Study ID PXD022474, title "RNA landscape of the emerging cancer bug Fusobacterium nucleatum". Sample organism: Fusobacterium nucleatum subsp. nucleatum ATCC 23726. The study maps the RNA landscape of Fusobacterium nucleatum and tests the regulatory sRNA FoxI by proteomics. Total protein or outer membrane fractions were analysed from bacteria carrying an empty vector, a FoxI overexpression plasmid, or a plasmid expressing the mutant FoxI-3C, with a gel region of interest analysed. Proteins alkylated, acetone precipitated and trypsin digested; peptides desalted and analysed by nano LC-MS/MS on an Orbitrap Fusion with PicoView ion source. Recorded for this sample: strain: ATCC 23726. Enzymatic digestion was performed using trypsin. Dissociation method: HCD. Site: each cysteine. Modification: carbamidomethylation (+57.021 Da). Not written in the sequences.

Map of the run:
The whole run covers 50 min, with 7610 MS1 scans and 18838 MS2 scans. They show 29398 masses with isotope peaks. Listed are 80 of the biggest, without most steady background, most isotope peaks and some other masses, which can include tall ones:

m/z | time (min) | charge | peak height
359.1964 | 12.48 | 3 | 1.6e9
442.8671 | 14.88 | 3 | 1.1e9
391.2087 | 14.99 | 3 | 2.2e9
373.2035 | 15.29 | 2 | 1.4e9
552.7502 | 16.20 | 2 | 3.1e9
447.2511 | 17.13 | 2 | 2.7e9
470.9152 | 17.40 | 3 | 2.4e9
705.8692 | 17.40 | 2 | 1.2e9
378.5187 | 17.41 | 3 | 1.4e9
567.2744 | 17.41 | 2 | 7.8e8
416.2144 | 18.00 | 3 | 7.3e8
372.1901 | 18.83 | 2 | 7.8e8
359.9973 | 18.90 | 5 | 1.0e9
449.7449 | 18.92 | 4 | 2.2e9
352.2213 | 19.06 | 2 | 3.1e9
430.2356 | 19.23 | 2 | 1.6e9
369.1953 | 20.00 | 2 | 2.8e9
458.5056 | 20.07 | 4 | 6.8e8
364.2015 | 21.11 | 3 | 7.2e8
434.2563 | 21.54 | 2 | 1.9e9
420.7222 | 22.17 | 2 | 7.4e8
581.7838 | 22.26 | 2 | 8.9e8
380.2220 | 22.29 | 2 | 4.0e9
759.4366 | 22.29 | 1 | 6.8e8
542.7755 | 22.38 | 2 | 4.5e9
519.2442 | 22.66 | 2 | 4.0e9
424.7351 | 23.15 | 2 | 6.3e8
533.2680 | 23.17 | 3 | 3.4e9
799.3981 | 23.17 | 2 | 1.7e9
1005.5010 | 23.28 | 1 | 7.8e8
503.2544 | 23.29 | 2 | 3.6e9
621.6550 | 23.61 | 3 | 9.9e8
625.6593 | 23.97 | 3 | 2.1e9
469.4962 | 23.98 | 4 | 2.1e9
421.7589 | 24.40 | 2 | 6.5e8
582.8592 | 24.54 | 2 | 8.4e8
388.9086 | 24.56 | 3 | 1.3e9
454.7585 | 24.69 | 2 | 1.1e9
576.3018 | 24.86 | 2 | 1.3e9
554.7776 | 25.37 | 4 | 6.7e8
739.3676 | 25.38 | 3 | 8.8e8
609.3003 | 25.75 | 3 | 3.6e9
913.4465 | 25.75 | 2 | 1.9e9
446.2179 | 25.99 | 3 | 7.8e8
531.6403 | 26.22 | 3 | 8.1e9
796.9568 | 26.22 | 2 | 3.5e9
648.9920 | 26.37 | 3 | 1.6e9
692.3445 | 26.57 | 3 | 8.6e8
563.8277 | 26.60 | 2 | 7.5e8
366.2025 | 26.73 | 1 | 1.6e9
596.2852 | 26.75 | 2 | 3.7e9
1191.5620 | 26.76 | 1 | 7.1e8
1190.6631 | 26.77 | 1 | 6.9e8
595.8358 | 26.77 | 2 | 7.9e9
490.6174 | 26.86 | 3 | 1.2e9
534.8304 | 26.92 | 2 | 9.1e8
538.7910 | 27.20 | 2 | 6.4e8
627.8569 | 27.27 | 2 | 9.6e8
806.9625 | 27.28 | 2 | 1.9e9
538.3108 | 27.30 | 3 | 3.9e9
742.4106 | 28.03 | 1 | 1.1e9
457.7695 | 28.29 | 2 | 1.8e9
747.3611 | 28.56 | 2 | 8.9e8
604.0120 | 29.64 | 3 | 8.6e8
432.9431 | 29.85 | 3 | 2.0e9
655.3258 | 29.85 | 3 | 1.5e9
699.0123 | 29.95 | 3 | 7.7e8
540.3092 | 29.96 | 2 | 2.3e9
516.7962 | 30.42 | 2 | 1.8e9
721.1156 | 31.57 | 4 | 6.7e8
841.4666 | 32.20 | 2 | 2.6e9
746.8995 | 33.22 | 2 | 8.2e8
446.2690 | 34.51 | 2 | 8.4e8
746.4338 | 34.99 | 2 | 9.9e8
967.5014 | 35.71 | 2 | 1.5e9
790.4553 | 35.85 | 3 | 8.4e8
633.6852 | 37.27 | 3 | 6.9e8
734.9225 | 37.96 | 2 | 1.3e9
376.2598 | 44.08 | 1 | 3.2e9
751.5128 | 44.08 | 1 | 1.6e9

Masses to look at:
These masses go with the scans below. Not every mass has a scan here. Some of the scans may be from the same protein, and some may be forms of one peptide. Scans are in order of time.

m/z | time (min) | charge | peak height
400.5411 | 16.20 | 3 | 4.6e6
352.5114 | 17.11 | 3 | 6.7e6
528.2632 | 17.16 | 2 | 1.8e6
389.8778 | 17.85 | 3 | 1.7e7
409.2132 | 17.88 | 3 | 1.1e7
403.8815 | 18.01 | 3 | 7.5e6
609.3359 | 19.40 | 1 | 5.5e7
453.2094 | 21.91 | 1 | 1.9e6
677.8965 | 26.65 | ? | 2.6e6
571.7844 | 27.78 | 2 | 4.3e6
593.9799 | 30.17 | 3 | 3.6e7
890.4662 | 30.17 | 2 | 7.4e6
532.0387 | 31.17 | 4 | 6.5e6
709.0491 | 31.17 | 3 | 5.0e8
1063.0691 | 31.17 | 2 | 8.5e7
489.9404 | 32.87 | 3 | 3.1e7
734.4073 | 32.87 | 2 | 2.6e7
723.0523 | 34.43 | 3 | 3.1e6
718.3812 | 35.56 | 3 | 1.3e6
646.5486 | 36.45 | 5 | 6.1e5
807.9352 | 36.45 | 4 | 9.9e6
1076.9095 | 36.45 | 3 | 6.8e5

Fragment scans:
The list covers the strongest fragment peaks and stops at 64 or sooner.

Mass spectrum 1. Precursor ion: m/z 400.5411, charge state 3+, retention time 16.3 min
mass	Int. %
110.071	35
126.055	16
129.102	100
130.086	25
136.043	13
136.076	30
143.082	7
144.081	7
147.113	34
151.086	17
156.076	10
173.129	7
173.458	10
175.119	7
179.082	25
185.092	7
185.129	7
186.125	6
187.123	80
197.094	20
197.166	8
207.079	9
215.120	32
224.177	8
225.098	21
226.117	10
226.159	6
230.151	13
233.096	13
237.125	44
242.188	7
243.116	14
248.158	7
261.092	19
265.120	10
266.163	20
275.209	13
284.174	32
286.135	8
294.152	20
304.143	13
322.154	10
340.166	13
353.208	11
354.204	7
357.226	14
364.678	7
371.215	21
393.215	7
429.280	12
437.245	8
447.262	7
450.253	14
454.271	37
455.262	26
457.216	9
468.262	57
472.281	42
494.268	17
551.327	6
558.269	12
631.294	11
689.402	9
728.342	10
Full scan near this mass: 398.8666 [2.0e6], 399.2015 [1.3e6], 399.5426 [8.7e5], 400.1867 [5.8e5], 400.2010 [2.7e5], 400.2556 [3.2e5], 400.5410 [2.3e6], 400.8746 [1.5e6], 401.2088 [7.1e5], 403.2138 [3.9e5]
Matched peaks: 147.113 (y1); 284.174 (y2); 468.262 (y4); 631.294 (y5); 728.342 (y6); 364.678 (y6^2); 242.188 (b2); 472.281 (b4); 129.102 (y1-H2O); 130.086 (y1-NH3); 266.163 (y2-H2O); 450.253 (y4-H2O); 226.117 (y4-NH3^2); 224.177 (b2-H2O); 354.204 (b3-NH3); 454.271 (b4-H2O); 455.262 (b4-NH3); 551.327 (b5-H2O); 304.143 (int PSH-H2O); 322.154 (int PSH); 110.071 (imm(H))
Proposed sequence: KLETPM(+31.99)PSHK (probable, 90%)

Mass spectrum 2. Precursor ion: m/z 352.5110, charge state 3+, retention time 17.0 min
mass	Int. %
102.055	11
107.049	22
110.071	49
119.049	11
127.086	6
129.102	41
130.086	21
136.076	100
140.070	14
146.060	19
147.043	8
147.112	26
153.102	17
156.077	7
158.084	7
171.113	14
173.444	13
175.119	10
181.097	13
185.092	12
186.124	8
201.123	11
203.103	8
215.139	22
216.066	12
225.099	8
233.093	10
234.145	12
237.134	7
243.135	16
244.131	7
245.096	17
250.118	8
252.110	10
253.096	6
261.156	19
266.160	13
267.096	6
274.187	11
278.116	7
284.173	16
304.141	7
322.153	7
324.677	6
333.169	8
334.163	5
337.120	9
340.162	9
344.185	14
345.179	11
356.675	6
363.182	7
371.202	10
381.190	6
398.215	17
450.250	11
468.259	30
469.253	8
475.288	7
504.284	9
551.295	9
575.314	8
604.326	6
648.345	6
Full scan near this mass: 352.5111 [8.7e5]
Compared with scan 1, this peptide measures about 144.09 Da lighter. Shared peaks include scan 1's y1, y2 and y4.
Matched peaks: 147.112 (y1); 284.173 (y2); 371.202 (y3); 468.259 (y4); 356.675 (y6^2); 243.135 (b2); 344.185 (b3); 129.102 (y1-H2O); 130.086 (y1-NH3); 266.160 (y2-H2O); 450.250 (y4-H2O); 551.295 (y5-CH4SO); 648.345 (y6-CH4SO); 324.677 (y6-CH4SO^2); 215.139 (a2); 304.141 (int PSH-H2O); 322.153 (int PSH); 102.055 (imm(E)); 110.071 (imm(H))
Proposed sequence: LETPM(+15.99)PSHK (confident, 99%)

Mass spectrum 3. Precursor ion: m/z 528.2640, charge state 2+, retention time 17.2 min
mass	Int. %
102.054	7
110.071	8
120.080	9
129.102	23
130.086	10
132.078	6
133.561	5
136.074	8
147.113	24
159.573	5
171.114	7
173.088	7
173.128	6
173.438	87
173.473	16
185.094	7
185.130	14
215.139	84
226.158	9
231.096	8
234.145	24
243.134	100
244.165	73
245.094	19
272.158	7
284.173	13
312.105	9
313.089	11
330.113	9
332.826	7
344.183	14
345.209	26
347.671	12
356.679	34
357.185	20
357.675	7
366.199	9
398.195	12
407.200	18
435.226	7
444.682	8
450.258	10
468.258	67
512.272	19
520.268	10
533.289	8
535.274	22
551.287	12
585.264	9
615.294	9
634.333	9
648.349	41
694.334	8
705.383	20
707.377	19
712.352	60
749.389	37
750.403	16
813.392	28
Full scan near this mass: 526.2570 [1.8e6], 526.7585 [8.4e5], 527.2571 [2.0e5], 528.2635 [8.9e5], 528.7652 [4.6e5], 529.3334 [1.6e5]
Same neutral mass as scan 2, in a different charge state and at about the same time. Recurring here: scan 2's b2, b3, y1, y2, y4 and y6^2.
Matched peaks: 147.113 (y1); 284.173 (y2); 468.258 (y4); 615.294 (y5); 712.352 (y6); 356.679 (y6^2); 813.392 (y7); 407.200 (y7^2); 243.134 (b2); 344.183 (b3); 129.102 (y1-H2O); 130.086 (y1-NH3); 648.349 (y6-CH4SO); 694.334 (y6-H2O); 347.671 (y6-H2O^2); 398.195 (y7-H2O^2); 215.139 (a2); 185.094 (int PS); 245.094 (int PM(+15.99)); 102.054 (imm(E)); 110.071 (imm(H))
Proposed sequence: LETPM(+15.99)PSHK (confident, 99%)

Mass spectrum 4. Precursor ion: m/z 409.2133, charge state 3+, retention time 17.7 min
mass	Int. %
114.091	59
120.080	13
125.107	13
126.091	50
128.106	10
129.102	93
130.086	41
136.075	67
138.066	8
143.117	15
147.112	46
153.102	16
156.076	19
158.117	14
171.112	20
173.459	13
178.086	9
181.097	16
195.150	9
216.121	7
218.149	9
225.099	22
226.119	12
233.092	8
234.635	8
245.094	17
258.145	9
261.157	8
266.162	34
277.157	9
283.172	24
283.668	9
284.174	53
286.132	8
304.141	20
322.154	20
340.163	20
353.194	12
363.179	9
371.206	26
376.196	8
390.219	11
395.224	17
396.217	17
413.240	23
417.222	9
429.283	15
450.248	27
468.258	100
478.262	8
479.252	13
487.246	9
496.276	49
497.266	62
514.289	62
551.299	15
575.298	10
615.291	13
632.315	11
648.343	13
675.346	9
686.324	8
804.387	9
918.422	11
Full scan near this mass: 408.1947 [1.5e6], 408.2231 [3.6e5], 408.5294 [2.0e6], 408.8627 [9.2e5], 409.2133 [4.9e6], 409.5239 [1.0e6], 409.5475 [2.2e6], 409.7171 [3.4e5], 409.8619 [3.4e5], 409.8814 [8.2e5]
Against scan 3, the neutral mass is about 170.10 Da heavier. The peaks in common include that scan's y1, y2, y4 and y5. Shifted by that mass: scan 3's b2 to 413.240 (b3 here), b3 to 514.289 (b4 here).
Matched peaks: 147.112 (y1); 284.174 (y2); 371.206 (y3); 468.258 (y4); 234.635 (y4^2); 615.291 (y5); 171.112 (b1); 413.240 (b3); 514.289 (b4); 129.102 (y1-H2O); 130.086 (y1-NH3); 266.162 (y2-H2O); 353.194 (y3-H2O); 450.248 (y4-H2O); 226.119 (y4-NH3^2); 551.299 (y5-CH4SO); 395.224 (b3-H2O); 396.217 (b3-NH3); 496.276 (b4-H2O); 497.266 (b4-NH3); 143.117 (a1); 225.099 (int SH); 245.094 (int PM(+15.99)); 304.141 (int PSH-H2O); 322.154 (int PSH)
Proposed sequence: (+42.01)-KLETPM(+15.99)PSHK (probable, 90%)

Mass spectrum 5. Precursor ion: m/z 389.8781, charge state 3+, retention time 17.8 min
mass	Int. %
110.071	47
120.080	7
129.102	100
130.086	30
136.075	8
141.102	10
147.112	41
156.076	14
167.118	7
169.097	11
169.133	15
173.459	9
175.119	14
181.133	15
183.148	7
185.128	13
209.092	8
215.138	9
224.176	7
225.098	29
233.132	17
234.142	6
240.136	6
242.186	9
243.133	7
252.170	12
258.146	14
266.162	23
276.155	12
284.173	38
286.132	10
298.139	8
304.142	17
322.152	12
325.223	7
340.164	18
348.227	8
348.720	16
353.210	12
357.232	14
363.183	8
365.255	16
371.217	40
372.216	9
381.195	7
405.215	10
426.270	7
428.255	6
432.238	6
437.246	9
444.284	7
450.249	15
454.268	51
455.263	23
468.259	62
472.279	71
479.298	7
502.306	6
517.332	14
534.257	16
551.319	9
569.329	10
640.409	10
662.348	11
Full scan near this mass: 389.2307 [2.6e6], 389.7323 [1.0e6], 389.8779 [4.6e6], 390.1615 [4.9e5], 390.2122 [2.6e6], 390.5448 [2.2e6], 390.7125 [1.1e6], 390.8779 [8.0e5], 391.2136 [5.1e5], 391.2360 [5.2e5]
Relative to scan 1, the neutral mass is about 31.99 Da lighter. Shared peaks include scan 1's b2, b4, y1, y2 and y4.
Matched peaks: 147.112 (y1); 284.173 (y2); 468.259 (y4); 242.186 (b2); 472.279 (b4); 569.329 (b5); 129.102 (y1-H2O); 130.086 (y1-NH3); 266.162 (y2-H2O); 450.249 (y4-H2O); 340.164 (y6-NH3^2); 224.176 (b2-H2O); 454.268 (b4-H2O); 551.319 (b5-H2O); 444.284 (a4); 304.142 (int PSH-H2O); 322.152 (int PSH); 110.071 (imm(H))
Proposed sequence: KLETPMPSHK (confident, 99%)

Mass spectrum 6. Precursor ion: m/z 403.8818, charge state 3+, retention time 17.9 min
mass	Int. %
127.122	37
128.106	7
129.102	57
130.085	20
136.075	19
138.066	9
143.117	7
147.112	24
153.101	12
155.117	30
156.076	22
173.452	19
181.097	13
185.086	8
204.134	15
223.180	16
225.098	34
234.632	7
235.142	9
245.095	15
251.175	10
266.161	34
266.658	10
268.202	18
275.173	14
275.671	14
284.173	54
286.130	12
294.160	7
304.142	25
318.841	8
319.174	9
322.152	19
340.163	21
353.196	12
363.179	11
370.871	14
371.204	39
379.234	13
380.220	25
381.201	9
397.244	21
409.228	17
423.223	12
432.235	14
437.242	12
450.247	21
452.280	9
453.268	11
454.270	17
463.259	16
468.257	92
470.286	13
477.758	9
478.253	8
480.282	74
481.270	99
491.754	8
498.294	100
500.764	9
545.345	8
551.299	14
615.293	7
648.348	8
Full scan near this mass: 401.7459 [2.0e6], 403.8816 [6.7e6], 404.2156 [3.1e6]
Against scan 4, this peptide measures about 15.99 Da lighter. Recurring here: scan 4's y1, y2, y3, y4, y4^2 and y5. Moved by the same mass: that scan's b1 to 155.117, b3 to 397.244, b4 to 498.294.
Matched peaks: 147.112 (y1); 284.173 (y2); 371.204 (y3); 468.257 (y4); 234.632 (y4^2); 615.293 (y5); 155.117 (b1); 268.202 (b2); 397.244 (b3); 498.294 (b4); 129.102 (y1-H2O); 130.085 (y1-NH3); 266.161 (y2-H2O); 353.196 (y3-H2O); 450.247 (y4-H2O); 648.348 (y6-CH4SO); 251.175 (b2-NH3); 379.234 (b3-H2O); 380.220 (b3-NH3); 480.282 (b4-H2O); 481.270 (b4-NH3); 363.179 (b6-NH3^2); 127.122 (a1); 225.098 (int SH); 245.095 (int PM(+15.99)); 304.142 (int PSH-H2O); 322.152 (int PSH)
Proposed sequence: (+26.02)-KLETPM(+15.99)PSHK (probable, 90%)

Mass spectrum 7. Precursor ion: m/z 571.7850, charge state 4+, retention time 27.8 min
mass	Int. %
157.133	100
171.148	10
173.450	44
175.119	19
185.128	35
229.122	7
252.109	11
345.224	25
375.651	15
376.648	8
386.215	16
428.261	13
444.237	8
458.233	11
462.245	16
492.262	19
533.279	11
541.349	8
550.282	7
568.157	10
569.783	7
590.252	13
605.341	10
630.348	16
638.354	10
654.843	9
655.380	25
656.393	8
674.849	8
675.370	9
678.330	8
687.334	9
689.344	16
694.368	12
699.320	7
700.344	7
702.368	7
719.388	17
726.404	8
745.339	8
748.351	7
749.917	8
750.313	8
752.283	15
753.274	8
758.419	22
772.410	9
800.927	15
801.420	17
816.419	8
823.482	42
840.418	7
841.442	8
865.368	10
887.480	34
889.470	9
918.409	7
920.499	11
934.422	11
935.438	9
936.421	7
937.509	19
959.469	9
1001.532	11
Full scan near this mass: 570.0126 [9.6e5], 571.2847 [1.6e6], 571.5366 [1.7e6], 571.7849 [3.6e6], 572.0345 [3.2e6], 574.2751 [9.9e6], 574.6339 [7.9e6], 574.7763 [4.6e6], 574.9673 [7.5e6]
Matched peaks: 175.119 (y1); 345.224 (y3); 492.262 (y4); 605.341 (y5); 719.388 (y6); 887.480 (y8); 444.237 (y8^2); 1001.532 (y9); 569.783 (y10^2); 674.849 (y12^2); 185.128 (b2); 752.283 (b7); 865.368 (b8); 699.320 (b13^2); 428.261 (y4-CH4SO); 541.349 (y5-CH4SO); 702.368 (y6-NH3); 823.482 (y8-CH4SO); 758.419 (y14-NH3^2); 157.133 (a2); 462.245 (int PLHN)
Proposed sequence: AIEANNDLAPLHNPANLM(+15.99)GIR with an aluminium ion in place of three protons (+23.958 Da) (unlocalised) (probable, 90%)

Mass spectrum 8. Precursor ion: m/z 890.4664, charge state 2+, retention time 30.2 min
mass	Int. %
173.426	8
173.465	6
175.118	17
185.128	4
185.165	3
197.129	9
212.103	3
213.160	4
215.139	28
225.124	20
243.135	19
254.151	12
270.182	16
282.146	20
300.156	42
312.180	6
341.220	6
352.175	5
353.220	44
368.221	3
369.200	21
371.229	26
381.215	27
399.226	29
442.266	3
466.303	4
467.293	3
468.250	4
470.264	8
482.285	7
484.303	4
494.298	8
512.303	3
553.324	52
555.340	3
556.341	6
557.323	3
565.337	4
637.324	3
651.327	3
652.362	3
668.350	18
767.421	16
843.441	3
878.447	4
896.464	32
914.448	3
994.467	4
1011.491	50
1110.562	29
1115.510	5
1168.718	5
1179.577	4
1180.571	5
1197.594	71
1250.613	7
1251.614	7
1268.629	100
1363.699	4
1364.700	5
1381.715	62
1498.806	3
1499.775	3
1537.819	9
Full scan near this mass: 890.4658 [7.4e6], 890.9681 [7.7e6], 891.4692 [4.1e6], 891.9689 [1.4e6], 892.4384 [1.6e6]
Matched peaks: 175.118 (y1); 312.180 (y2); 369.200 (y3); 482.285 (y4); 553.324 (y5); 668.350 (y6); 767.421 (y7); 896.464 (y8); 1011.491 (y9); 1110.562 (y10); 1197.594 (y11); 1268.629 (y12); 1381.715 (y13); 1537.819 (y15); 243.135 (b2); 300.156 (b3); 399.226 (b4); 352.175 (y3-NH3); 651.327 (y6-NH3); 878.447 (y8-H2O); 994.467 (y9-NH3); 1179.577 (y11-H2O); 1180.571 (y11-NH3); 1250.613 (y12-H2O); 1251.614 (y12-NH3); 1363.699 (y13-H2O); 1364.700 (y13-NH3); 225.124 (b2-H2O); 282.146 (b3-H2O); 381.215 (b4-H2O); 494.298 (b5-H2O); 565.337 (b6-H2O); 215.139 (a2); 371.229 (a4); 185.128 (int IA); 185.165 (int VI-CO); 213.160 (int VI); 270.182 (int IGV); 341.220 (int GVIA)
Proposed sequence: EIGVIASVDEVDAIGHR (confident, 99%)

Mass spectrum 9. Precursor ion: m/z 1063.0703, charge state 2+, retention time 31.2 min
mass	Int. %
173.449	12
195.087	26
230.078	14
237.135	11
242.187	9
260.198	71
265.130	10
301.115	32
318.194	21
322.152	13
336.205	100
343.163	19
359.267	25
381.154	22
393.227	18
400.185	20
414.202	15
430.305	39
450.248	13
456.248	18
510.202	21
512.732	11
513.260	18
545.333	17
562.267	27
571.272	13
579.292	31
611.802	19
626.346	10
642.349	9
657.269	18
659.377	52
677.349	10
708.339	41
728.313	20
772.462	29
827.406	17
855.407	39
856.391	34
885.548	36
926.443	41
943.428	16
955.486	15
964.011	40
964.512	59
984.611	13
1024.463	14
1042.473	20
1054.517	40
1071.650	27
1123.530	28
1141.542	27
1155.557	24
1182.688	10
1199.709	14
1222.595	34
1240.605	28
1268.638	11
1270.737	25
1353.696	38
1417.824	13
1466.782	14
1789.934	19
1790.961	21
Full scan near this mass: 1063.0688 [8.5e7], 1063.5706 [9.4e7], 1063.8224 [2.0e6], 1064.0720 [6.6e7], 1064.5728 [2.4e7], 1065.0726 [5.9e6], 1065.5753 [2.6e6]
Matched peaks: 260.198 (y2); 359.267 (y3); 430.305 (y4); 545.333 (y5); 659.377 (y6); 772.462 (y7); 885.548 (y8); 984.611 (y9); 1071.650 (y10); 1199.709 (y11); 1270.737 (y12); 1417.824 (y13); 1789.934 (y17); 964.011 (y18^2); 336.205 (b3); 393.227 (b4); 450.248 (b5); 579.292 (b6); 708.339 (b7); 855.407 (b8); 926.443 (b9); 1141.542 (b11); 571.272 (b11^2); 1240.605 (b12); 1353.696 (b13); 677.349 (b13^2); 1466.782 (b14); 242.187 (y2-H2O); 642.349 (y6-NH3); 1182.688 (y11-NH3); 955.486 (y18-NH3^2); 318.194 (b3-H2O); 1123.530 (b11-H2O); 562.267 (b11-H2O^2); 1222.595 (b12-H2O); 611.802 (b12-H2O^2); 827.406 (a8); 195.087 (int HG); 230.078 (int ND); 237.135 (int VH); 301.115 (int NDA); 343.163 (int IND); 381.154 (int HGGE); 400.185 (int NDAV); 414.202 (int INDA); 456.248 (int LIND); 964.512 (y18^2 isotope)
Proposed sequence: VVHGGEEFAQSVLINDAVLK (confident, 99%)

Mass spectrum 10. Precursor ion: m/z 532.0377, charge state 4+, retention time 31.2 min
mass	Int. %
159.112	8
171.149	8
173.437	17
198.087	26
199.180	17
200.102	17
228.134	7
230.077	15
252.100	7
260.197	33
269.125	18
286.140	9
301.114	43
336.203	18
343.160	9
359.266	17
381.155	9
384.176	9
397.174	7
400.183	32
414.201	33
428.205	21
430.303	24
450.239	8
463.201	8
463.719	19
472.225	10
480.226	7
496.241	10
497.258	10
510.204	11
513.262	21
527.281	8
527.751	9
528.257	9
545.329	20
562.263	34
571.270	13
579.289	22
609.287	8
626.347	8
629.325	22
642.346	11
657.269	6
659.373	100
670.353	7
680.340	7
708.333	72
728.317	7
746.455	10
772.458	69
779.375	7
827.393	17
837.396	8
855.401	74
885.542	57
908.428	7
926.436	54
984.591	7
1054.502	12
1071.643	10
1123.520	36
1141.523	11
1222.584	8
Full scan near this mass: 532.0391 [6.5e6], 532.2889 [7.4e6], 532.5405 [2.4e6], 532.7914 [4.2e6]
The same neutral mass as scan 9, in a different charge state and at about the same time. Shared peaks include scan 9's y2, y3, y4, y5, y6, y7, y8 and y10.
Matched peaks: 260.197 (y2); 359.266 (y3); 430.303 (y4); 545.329 (y5); 659.373 (y6); 772.458 (y7); 885.542 (y8); 1071.643 (y10); 336.203 (b3); 579.289 (b6); 708.333 (b7); 855.401 (b8); 428.205 (b8^2); 926.436 (b9); 463.719 (b9^2); 1054.502 (b10); 527.751 (b10^2); 1141.523 (b11); 571.270 (b11^2); 642.346 (y6-NH3); 837.396 (b8-H2O); 908.428 (b9-H2O); 1123.520 (b11-H2O); 562.263 (b11-H2O^2); 1222.584 (b12-H2O); 171.149 (a2); 680.340 (a7); 200.102 (int AQ); 228.134 (int IN); 230.077 (int ND); 286.140 (int DAV); 301.114 (int NDA); 343.160 (int IND); 381.155 (int HGGE); 400.183 (int NDAV); 414.201 (int INDA); 528.257 (b10^2 isotope)
Proposed sequence: VVHGGEEFAQSVLINDAVLK (confident, 99%)

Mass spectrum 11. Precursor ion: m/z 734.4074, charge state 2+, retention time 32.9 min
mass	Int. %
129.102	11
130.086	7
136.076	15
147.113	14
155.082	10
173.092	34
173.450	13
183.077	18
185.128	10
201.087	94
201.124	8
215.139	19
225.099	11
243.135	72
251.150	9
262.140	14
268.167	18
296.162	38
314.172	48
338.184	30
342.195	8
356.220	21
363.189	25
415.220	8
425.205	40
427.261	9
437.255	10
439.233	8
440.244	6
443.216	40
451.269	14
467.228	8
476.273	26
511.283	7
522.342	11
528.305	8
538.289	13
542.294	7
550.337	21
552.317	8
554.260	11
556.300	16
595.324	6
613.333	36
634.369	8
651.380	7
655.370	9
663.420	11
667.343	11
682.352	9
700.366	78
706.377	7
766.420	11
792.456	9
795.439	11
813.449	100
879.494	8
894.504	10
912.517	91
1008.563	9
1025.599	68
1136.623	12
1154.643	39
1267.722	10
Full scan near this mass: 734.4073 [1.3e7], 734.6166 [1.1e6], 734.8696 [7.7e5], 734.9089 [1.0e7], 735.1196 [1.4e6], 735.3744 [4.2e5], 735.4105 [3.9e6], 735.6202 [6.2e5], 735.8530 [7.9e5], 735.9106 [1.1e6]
Matched peaks: 147.113 (y1); 262.140 (y2); 363.189 (y3); 476.273 (y4); 613.333 (y5); 700.366 (y6); 813.449 (y7); 912.517 (y8); 1025.599 (y9); 1154.643 (y10); 1267.722 (y11); 634.369 (y11^2); 201.087 (b2); 314.172 (b3); 443.216 (b4); 556.300 (b5); 655.370 (b6); 129.102 (y1-H2O); 130.086 (y1-NH3); 595.324 (y5-H2O); 682.352 (y6-H2O); 795.439 (y7-H2O); 894.504 (y8-H2O); 183.077 (b2-H2O); 296.162 (b3-H2O); 425.205 (b4-H2O); 538.289 (b5-H2O); 173.092 (a2); 415.220 (a4); 528.305 (a5); 185.128 (int AL); 201.124 (int IS); 215.139 (int LT); 225.099 (int SH); 243.135 (int LE); 251.150 (int HL); 338.184 (int ISH); 356.220 (int LEL); 437.255 (int VISH); 439.233 (int SHLT); 451.269 (int ISHL); 467.228 (int HLTD)
Proposed sequence: EALELVISHLTDK (confident, 99%)

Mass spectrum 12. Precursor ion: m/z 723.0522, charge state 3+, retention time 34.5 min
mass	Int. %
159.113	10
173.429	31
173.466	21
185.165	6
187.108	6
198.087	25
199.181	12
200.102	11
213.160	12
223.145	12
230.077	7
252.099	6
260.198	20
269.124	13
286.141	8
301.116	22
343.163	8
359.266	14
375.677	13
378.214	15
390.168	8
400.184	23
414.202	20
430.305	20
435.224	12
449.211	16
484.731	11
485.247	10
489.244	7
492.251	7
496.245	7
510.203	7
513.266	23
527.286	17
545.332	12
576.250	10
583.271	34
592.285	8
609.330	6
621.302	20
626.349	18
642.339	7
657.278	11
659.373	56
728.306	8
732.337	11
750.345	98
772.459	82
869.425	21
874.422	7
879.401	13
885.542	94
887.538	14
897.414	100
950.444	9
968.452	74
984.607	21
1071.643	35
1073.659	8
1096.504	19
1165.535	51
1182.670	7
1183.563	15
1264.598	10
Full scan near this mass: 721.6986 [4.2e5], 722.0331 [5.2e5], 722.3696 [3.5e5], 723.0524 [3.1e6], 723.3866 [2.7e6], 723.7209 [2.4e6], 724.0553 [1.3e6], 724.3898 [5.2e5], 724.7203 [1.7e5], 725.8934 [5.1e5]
Against scan 9, this peptide measures about 42.01 Da heavier. Shared peaks include scan 9's y3, y4, y5, y6, y7, y8, y9 and y10. Shifted by that mass: that scan's b3 to 378.214, b6 to 621.302, b7 to 750.345, b8 to 897.414, b9 to 968.452.
Matched peaks: 260.198 (y2); 359.266 (y3); 430.305 (y4); 545.332 (y5); 659.373 (y6); 772.459 (y7); 885.542 (y8); 984.607 (y9); 1071.643 (y10); 378.214 (b3); 621.302 (b6); 750.345 (b7); 375.677 (b7^2); 897.414 (b8); 449.211 (b8^2); 968.452 (b9); 484.731 (b9^2); 1096.504 (b10); 869.425 (b16^2); 1182.670 (y11-NH3); 223.145 (b2-H2O); 732.337 (b7-H2O); 879.401 (b8-H2O); 950.444 (b9-H2O); 1165.535 (b11-H2O); 583.271 (b11-H2O^2); 1264.598 (b12-H2O); 213.160 (a2); 159.113 (int SV-CO); 187.108 (int SV); 200.102 (int AQ); 230.077 (int ND); 286.141 (int DAV); 301.116 (int NDA); 343.163 (int IND); 400.184 (int NDAV); 414.202 (int INDA)
Proposed sequence: (+42.01)-VVHGGEEFAQSVLINDAVLK (likely, 70%)

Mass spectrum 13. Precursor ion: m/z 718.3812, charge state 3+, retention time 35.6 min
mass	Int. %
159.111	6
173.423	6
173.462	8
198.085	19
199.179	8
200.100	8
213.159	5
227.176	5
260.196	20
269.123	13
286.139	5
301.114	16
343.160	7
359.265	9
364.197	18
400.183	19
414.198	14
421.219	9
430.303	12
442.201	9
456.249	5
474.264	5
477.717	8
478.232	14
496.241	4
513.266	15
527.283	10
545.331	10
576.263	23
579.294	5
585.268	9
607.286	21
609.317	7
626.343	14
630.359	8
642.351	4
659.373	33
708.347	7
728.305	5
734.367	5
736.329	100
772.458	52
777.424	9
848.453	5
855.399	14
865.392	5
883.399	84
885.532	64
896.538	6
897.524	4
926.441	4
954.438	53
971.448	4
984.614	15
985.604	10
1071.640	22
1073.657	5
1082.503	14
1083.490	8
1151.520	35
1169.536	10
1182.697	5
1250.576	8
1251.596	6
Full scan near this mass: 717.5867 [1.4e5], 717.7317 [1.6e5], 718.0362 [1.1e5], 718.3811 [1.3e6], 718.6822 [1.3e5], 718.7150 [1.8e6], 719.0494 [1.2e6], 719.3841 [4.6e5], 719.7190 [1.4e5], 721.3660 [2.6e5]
Relative to scan 9, this peptide measures about 28.00 Da heavier. Recurring here: that scan's y3, y4, y5, y6, y7, y8, y9 and y10. Shifted by that mass: that scan's b3 to 364.197, b4 to 421.219, b5 to 478.232, b6 to 607.286, b7 to 736.329.
Matched peaks: 260.196 (y2); 359.265 (y3); 430.303 (y4); 545.331 (y5); 659.373 (y6); 772.458 (y7); 885.532 (y8); 984.614 (y9); 1071.640 (y10); 364.197 (b3); 421.219 (b4); 478.232 (b5); 607.286 (b6); 736.329 (b7); 883.399 (b8); 442.201 (b8^2); 954.438 (b9); 477.717 (b9^2); 1082.503 (b10); 1169.536 (b11); 585.268 (b11^2); 642.351 (y6-NH3); 865.392 (b8-H2O); 1151.520 (b11-H2O); 576.263 (b11-H2O^2); 1250.576 (b12-H2O); 855.399 (a8); 926.441 (a9); 199.179 (int LI-CO); 213.159 (int VL); 227.176 (int LI); 286.139 (int DAV); 301.114 (int NDA); 343.160 (int IND); 400.183 (int NDAV); 414.198 (int INDA); 456.249 (int LIND)
Proposed sequence: (+27.99)-VVHGGEEFAQSVLINDAVLK (likely, 80%)

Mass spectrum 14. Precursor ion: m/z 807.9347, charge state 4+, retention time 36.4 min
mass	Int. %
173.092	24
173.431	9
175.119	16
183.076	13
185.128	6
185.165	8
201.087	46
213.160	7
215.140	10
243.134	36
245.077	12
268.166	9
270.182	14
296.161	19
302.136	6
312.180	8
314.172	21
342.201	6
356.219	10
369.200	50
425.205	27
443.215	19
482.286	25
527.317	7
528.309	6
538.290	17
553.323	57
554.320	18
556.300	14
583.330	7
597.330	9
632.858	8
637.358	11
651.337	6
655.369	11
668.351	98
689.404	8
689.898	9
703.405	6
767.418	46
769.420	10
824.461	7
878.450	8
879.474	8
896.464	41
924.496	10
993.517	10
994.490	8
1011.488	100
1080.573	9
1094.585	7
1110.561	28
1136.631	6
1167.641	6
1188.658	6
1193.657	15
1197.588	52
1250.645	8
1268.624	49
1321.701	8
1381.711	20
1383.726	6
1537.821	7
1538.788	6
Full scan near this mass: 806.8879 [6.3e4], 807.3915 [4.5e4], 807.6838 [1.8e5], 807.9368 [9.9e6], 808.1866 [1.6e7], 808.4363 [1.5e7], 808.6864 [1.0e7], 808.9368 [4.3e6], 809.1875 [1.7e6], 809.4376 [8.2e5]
Against scan 8, the neutral mass is about 1448.79 Da heavier. Shared peaks include that scan's y6, y7, y8, y9, y10, y11, y12 and y13.
Matched peaks: 175.119 (y1); 312.180 (y2); 369.200 (y3); 482.286 (y4); 553.323 (y5); 668.351 (y6); 767.418 (y7); 896.464 (y8); 1011.488 (y9); 1110.561 (y10); 1197.588 (y11); 1268.624 (y12); 1381.711 (y13); 201.087 (b2); 314.172 (b3); 443.215 (b4); 556.300 (b5); 655.369 (b6); 1321.701 (b12); 878.450 (y8-H2O); 183.076 (b2-H2O); 296.161 (b3-H2O); 425.205 (b4-H2O); 538.290 (b5-H2O); 637.358 (b6-H2O); 1188.658 (b11-H2O); 173.092 (a2); 185.128 (int AL); 185.165 (int LV-CO); 213.160 (int LV); 215.140 (int LT); 243.134 (int LE); 245.077 (int DE); 270.182 (int IGV); 302.136 (int SVD); 342.201 (int ELV); 356.219 (int LEL)
Proposed sequence: EALELVISHLTDKEIGVIASVDEVDAIGHR (confident, 99%)

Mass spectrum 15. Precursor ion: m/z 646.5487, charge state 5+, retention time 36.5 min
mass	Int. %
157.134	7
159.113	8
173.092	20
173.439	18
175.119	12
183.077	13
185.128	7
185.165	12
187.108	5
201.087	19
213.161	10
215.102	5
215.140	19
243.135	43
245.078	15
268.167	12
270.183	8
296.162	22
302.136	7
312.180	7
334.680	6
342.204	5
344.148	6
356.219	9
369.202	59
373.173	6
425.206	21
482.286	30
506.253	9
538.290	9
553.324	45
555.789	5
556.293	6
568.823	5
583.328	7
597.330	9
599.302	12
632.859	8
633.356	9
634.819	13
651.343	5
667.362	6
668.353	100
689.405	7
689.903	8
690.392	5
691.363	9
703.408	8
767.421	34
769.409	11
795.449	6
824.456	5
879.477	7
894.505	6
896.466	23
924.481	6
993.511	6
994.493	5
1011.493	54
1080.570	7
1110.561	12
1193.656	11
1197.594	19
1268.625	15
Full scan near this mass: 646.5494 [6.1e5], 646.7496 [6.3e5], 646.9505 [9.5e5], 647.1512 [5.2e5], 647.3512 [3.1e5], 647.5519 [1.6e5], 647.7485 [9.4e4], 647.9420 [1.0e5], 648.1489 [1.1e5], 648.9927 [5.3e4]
The same neutral mass as scan 14, in a different charge state and at about the same time. The peaks in common include that scan's y5, y6, y7, y8, y9, y10, y11 and y12.
Matched peaks: 175.119 (y1); 312.180 (y2); 369.202 (y3); 482.286 (y4); 553.324 (y5); 668.353 (y6); 334.680 (y6^2); 767.421 (y7); 896.466 (y8); 1011.493 (y9); 506.253 (y9^2); 1110.561 (y10); 555.789 (y10^2); 1197.594 (y11); 599.302 (y11^2); 1268.625 (y12); 634.819 (y12^2); 691.363 (y13^2); 769.409 (y15^2); 201.087 (b2); 183.077 (b2-H2O); 296.162 (b3-H2O); 425.206 (b4-H2O); 538.290 (b5-H2O); 173.092 (a2); 157.134 (int AL-CO); 159.113 (int SV-CO); 185.128 (int AL); 185.165 (int LV-CO); 187.108 (int SV); 213.161 (int LV); 215.140 (int LT); 243.135 (int LE); 245.078 (int DE); 270.183 (int IGV); 302.136 (int SVD); 342.204 (int ELV); 344.148 (int VDE); 356.219 (int LEL); 373.173 (int DKE); 556.293 (y10^2 isotope)
Proposed sequence: EALELVISHLTDKEIGVIASVDEVDAIGHR (confident, 99%)

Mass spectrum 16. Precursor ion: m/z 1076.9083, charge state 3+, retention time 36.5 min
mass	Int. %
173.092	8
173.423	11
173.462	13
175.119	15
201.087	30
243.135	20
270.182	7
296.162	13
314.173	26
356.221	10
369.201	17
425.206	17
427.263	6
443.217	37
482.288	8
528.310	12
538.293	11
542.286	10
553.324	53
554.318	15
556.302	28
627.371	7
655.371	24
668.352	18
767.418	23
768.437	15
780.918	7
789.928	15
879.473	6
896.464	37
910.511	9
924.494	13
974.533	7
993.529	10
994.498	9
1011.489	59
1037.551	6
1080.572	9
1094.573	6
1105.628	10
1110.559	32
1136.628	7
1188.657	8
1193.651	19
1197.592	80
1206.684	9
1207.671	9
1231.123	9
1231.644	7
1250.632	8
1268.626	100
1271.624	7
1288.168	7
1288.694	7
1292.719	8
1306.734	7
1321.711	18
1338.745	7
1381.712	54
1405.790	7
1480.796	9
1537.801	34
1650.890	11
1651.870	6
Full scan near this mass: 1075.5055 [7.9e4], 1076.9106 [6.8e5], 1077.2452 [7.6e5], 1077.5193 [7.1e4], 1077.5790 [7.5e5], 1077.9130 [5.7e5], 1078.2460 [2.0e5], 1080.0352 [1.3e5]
The same neutral mass as scan 15, at another charge and at about the same time. Shared peaks include that scan's y5, y6, y7, y8, y9, y10, y11 and y12.
Matched peaks: 175.119 (y1); 369.201 (y3); 482.288 (y4); 553.324 (y5); 668.352 (y6); 767.418 (y7); 896.464 (y8); 1011.489 (y9); 1110.559 (y10); 1197.592 (y11); 1268.626 (y12); 1381.712 (y13); 1480.796 (y14); 1537.801 (y15); 1650.890 (y16); 201.087 (b2); 314.173 (b3); 443.217 (b4); 556.302 (b5); 655.371 (b6); 1105.628 (b10); 1206.684 (b11); 1321.711 (b12); 789.928 (b14^2); 1231.644 (b23^2); 1250.632 (y12-H2O); 296.162 (b3-H2O); 425.206 (b4-H2O); 538.293 (b5-H2O); 974.533 (b9-H2O); 1188.657 (b11-H2O); 780.918 (b14-H2O^2); 173.092 (a2); 627.371 (a6); 243.135 (int LE); 270.182 (int IGV); 356.221 (int LEL)
Proposed sequence: EALELVISHLTDKEIGVIASVDEVDAIGHR (confident, 99%)

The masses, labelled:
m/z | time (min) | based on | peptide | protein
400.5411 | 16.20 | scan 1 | KLETPM(+31.99)PSHK | ackA
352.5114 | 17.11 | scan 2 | LETPM(+15.99)PSHK | ackA
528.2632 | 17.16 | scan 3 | LETPM(+15.99)PSHK | ackA
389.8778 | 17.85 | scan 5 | KLETPMPSHK | ackA
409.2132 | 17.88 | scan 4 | (+42.01)-KLETPM(+15.99)PSHK | ackA
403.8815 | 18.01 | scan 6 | (+26.02)-KLETPM(+15.99)PSHK | ackA
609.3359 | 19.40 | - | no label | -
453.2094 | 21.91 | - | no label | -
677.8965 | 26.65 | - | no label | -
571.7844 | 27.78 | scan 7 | AIEANNDLAPLHNPANLM(+15.99)GIR plus an aluminium ion in place of three protons (+23.958 Da), site not determined | ackA
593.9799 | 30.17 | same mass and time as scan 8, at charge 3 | EIGVIASVDEVDAIGHR | ackA
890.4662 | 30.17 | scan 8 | EIGVIASVDEVDAIGHR | ackA
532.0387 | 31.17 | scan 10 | VVHGGEEFAQSVLINDAVLK | ackA
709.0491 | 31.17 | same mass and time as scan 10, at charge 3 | VVHGGEEFAQSVLINDAVLK | ackA
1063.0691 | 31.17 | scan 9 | VVHGGEEFAQSVLINDAVLK | ackA
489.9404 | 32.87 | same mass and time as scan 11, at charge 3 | EALELVISHLTDK | ackA
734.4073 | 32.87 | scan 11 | EALELVISHLTDK | ackA
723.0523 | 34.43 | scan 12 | (+42.01)-VVHGGEEFAQSVLINDAVLK (uncertain) | ackA, if the peptide is right
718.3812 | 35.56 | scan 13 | (+27.99)-VVHGGEEFAQSVLINDAVLK (uncertain) | ackA, if the peptide is right
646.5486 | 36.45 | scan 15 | EALELVISHLTDKEIGVIASVDEVDAIGHR | ackA
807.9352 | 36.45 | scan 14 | EALELVISHLTDKEIGVIASVDEVDAIGHR | ackA
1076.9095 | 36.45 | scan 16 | EALELVISHLTDKEIGVIASVDEVDAIGHR | ackA

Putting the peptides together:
- Scans 1, 2, 3, 4, 5, 6, 7, 8, 9, 10, 11, 14, 15 and 16: 7 peptides of Acetate kinase (ackA, Q8RED7). These scans cover residues 53-133 of its 398 residues. Scans 12 and 13 may belong here too.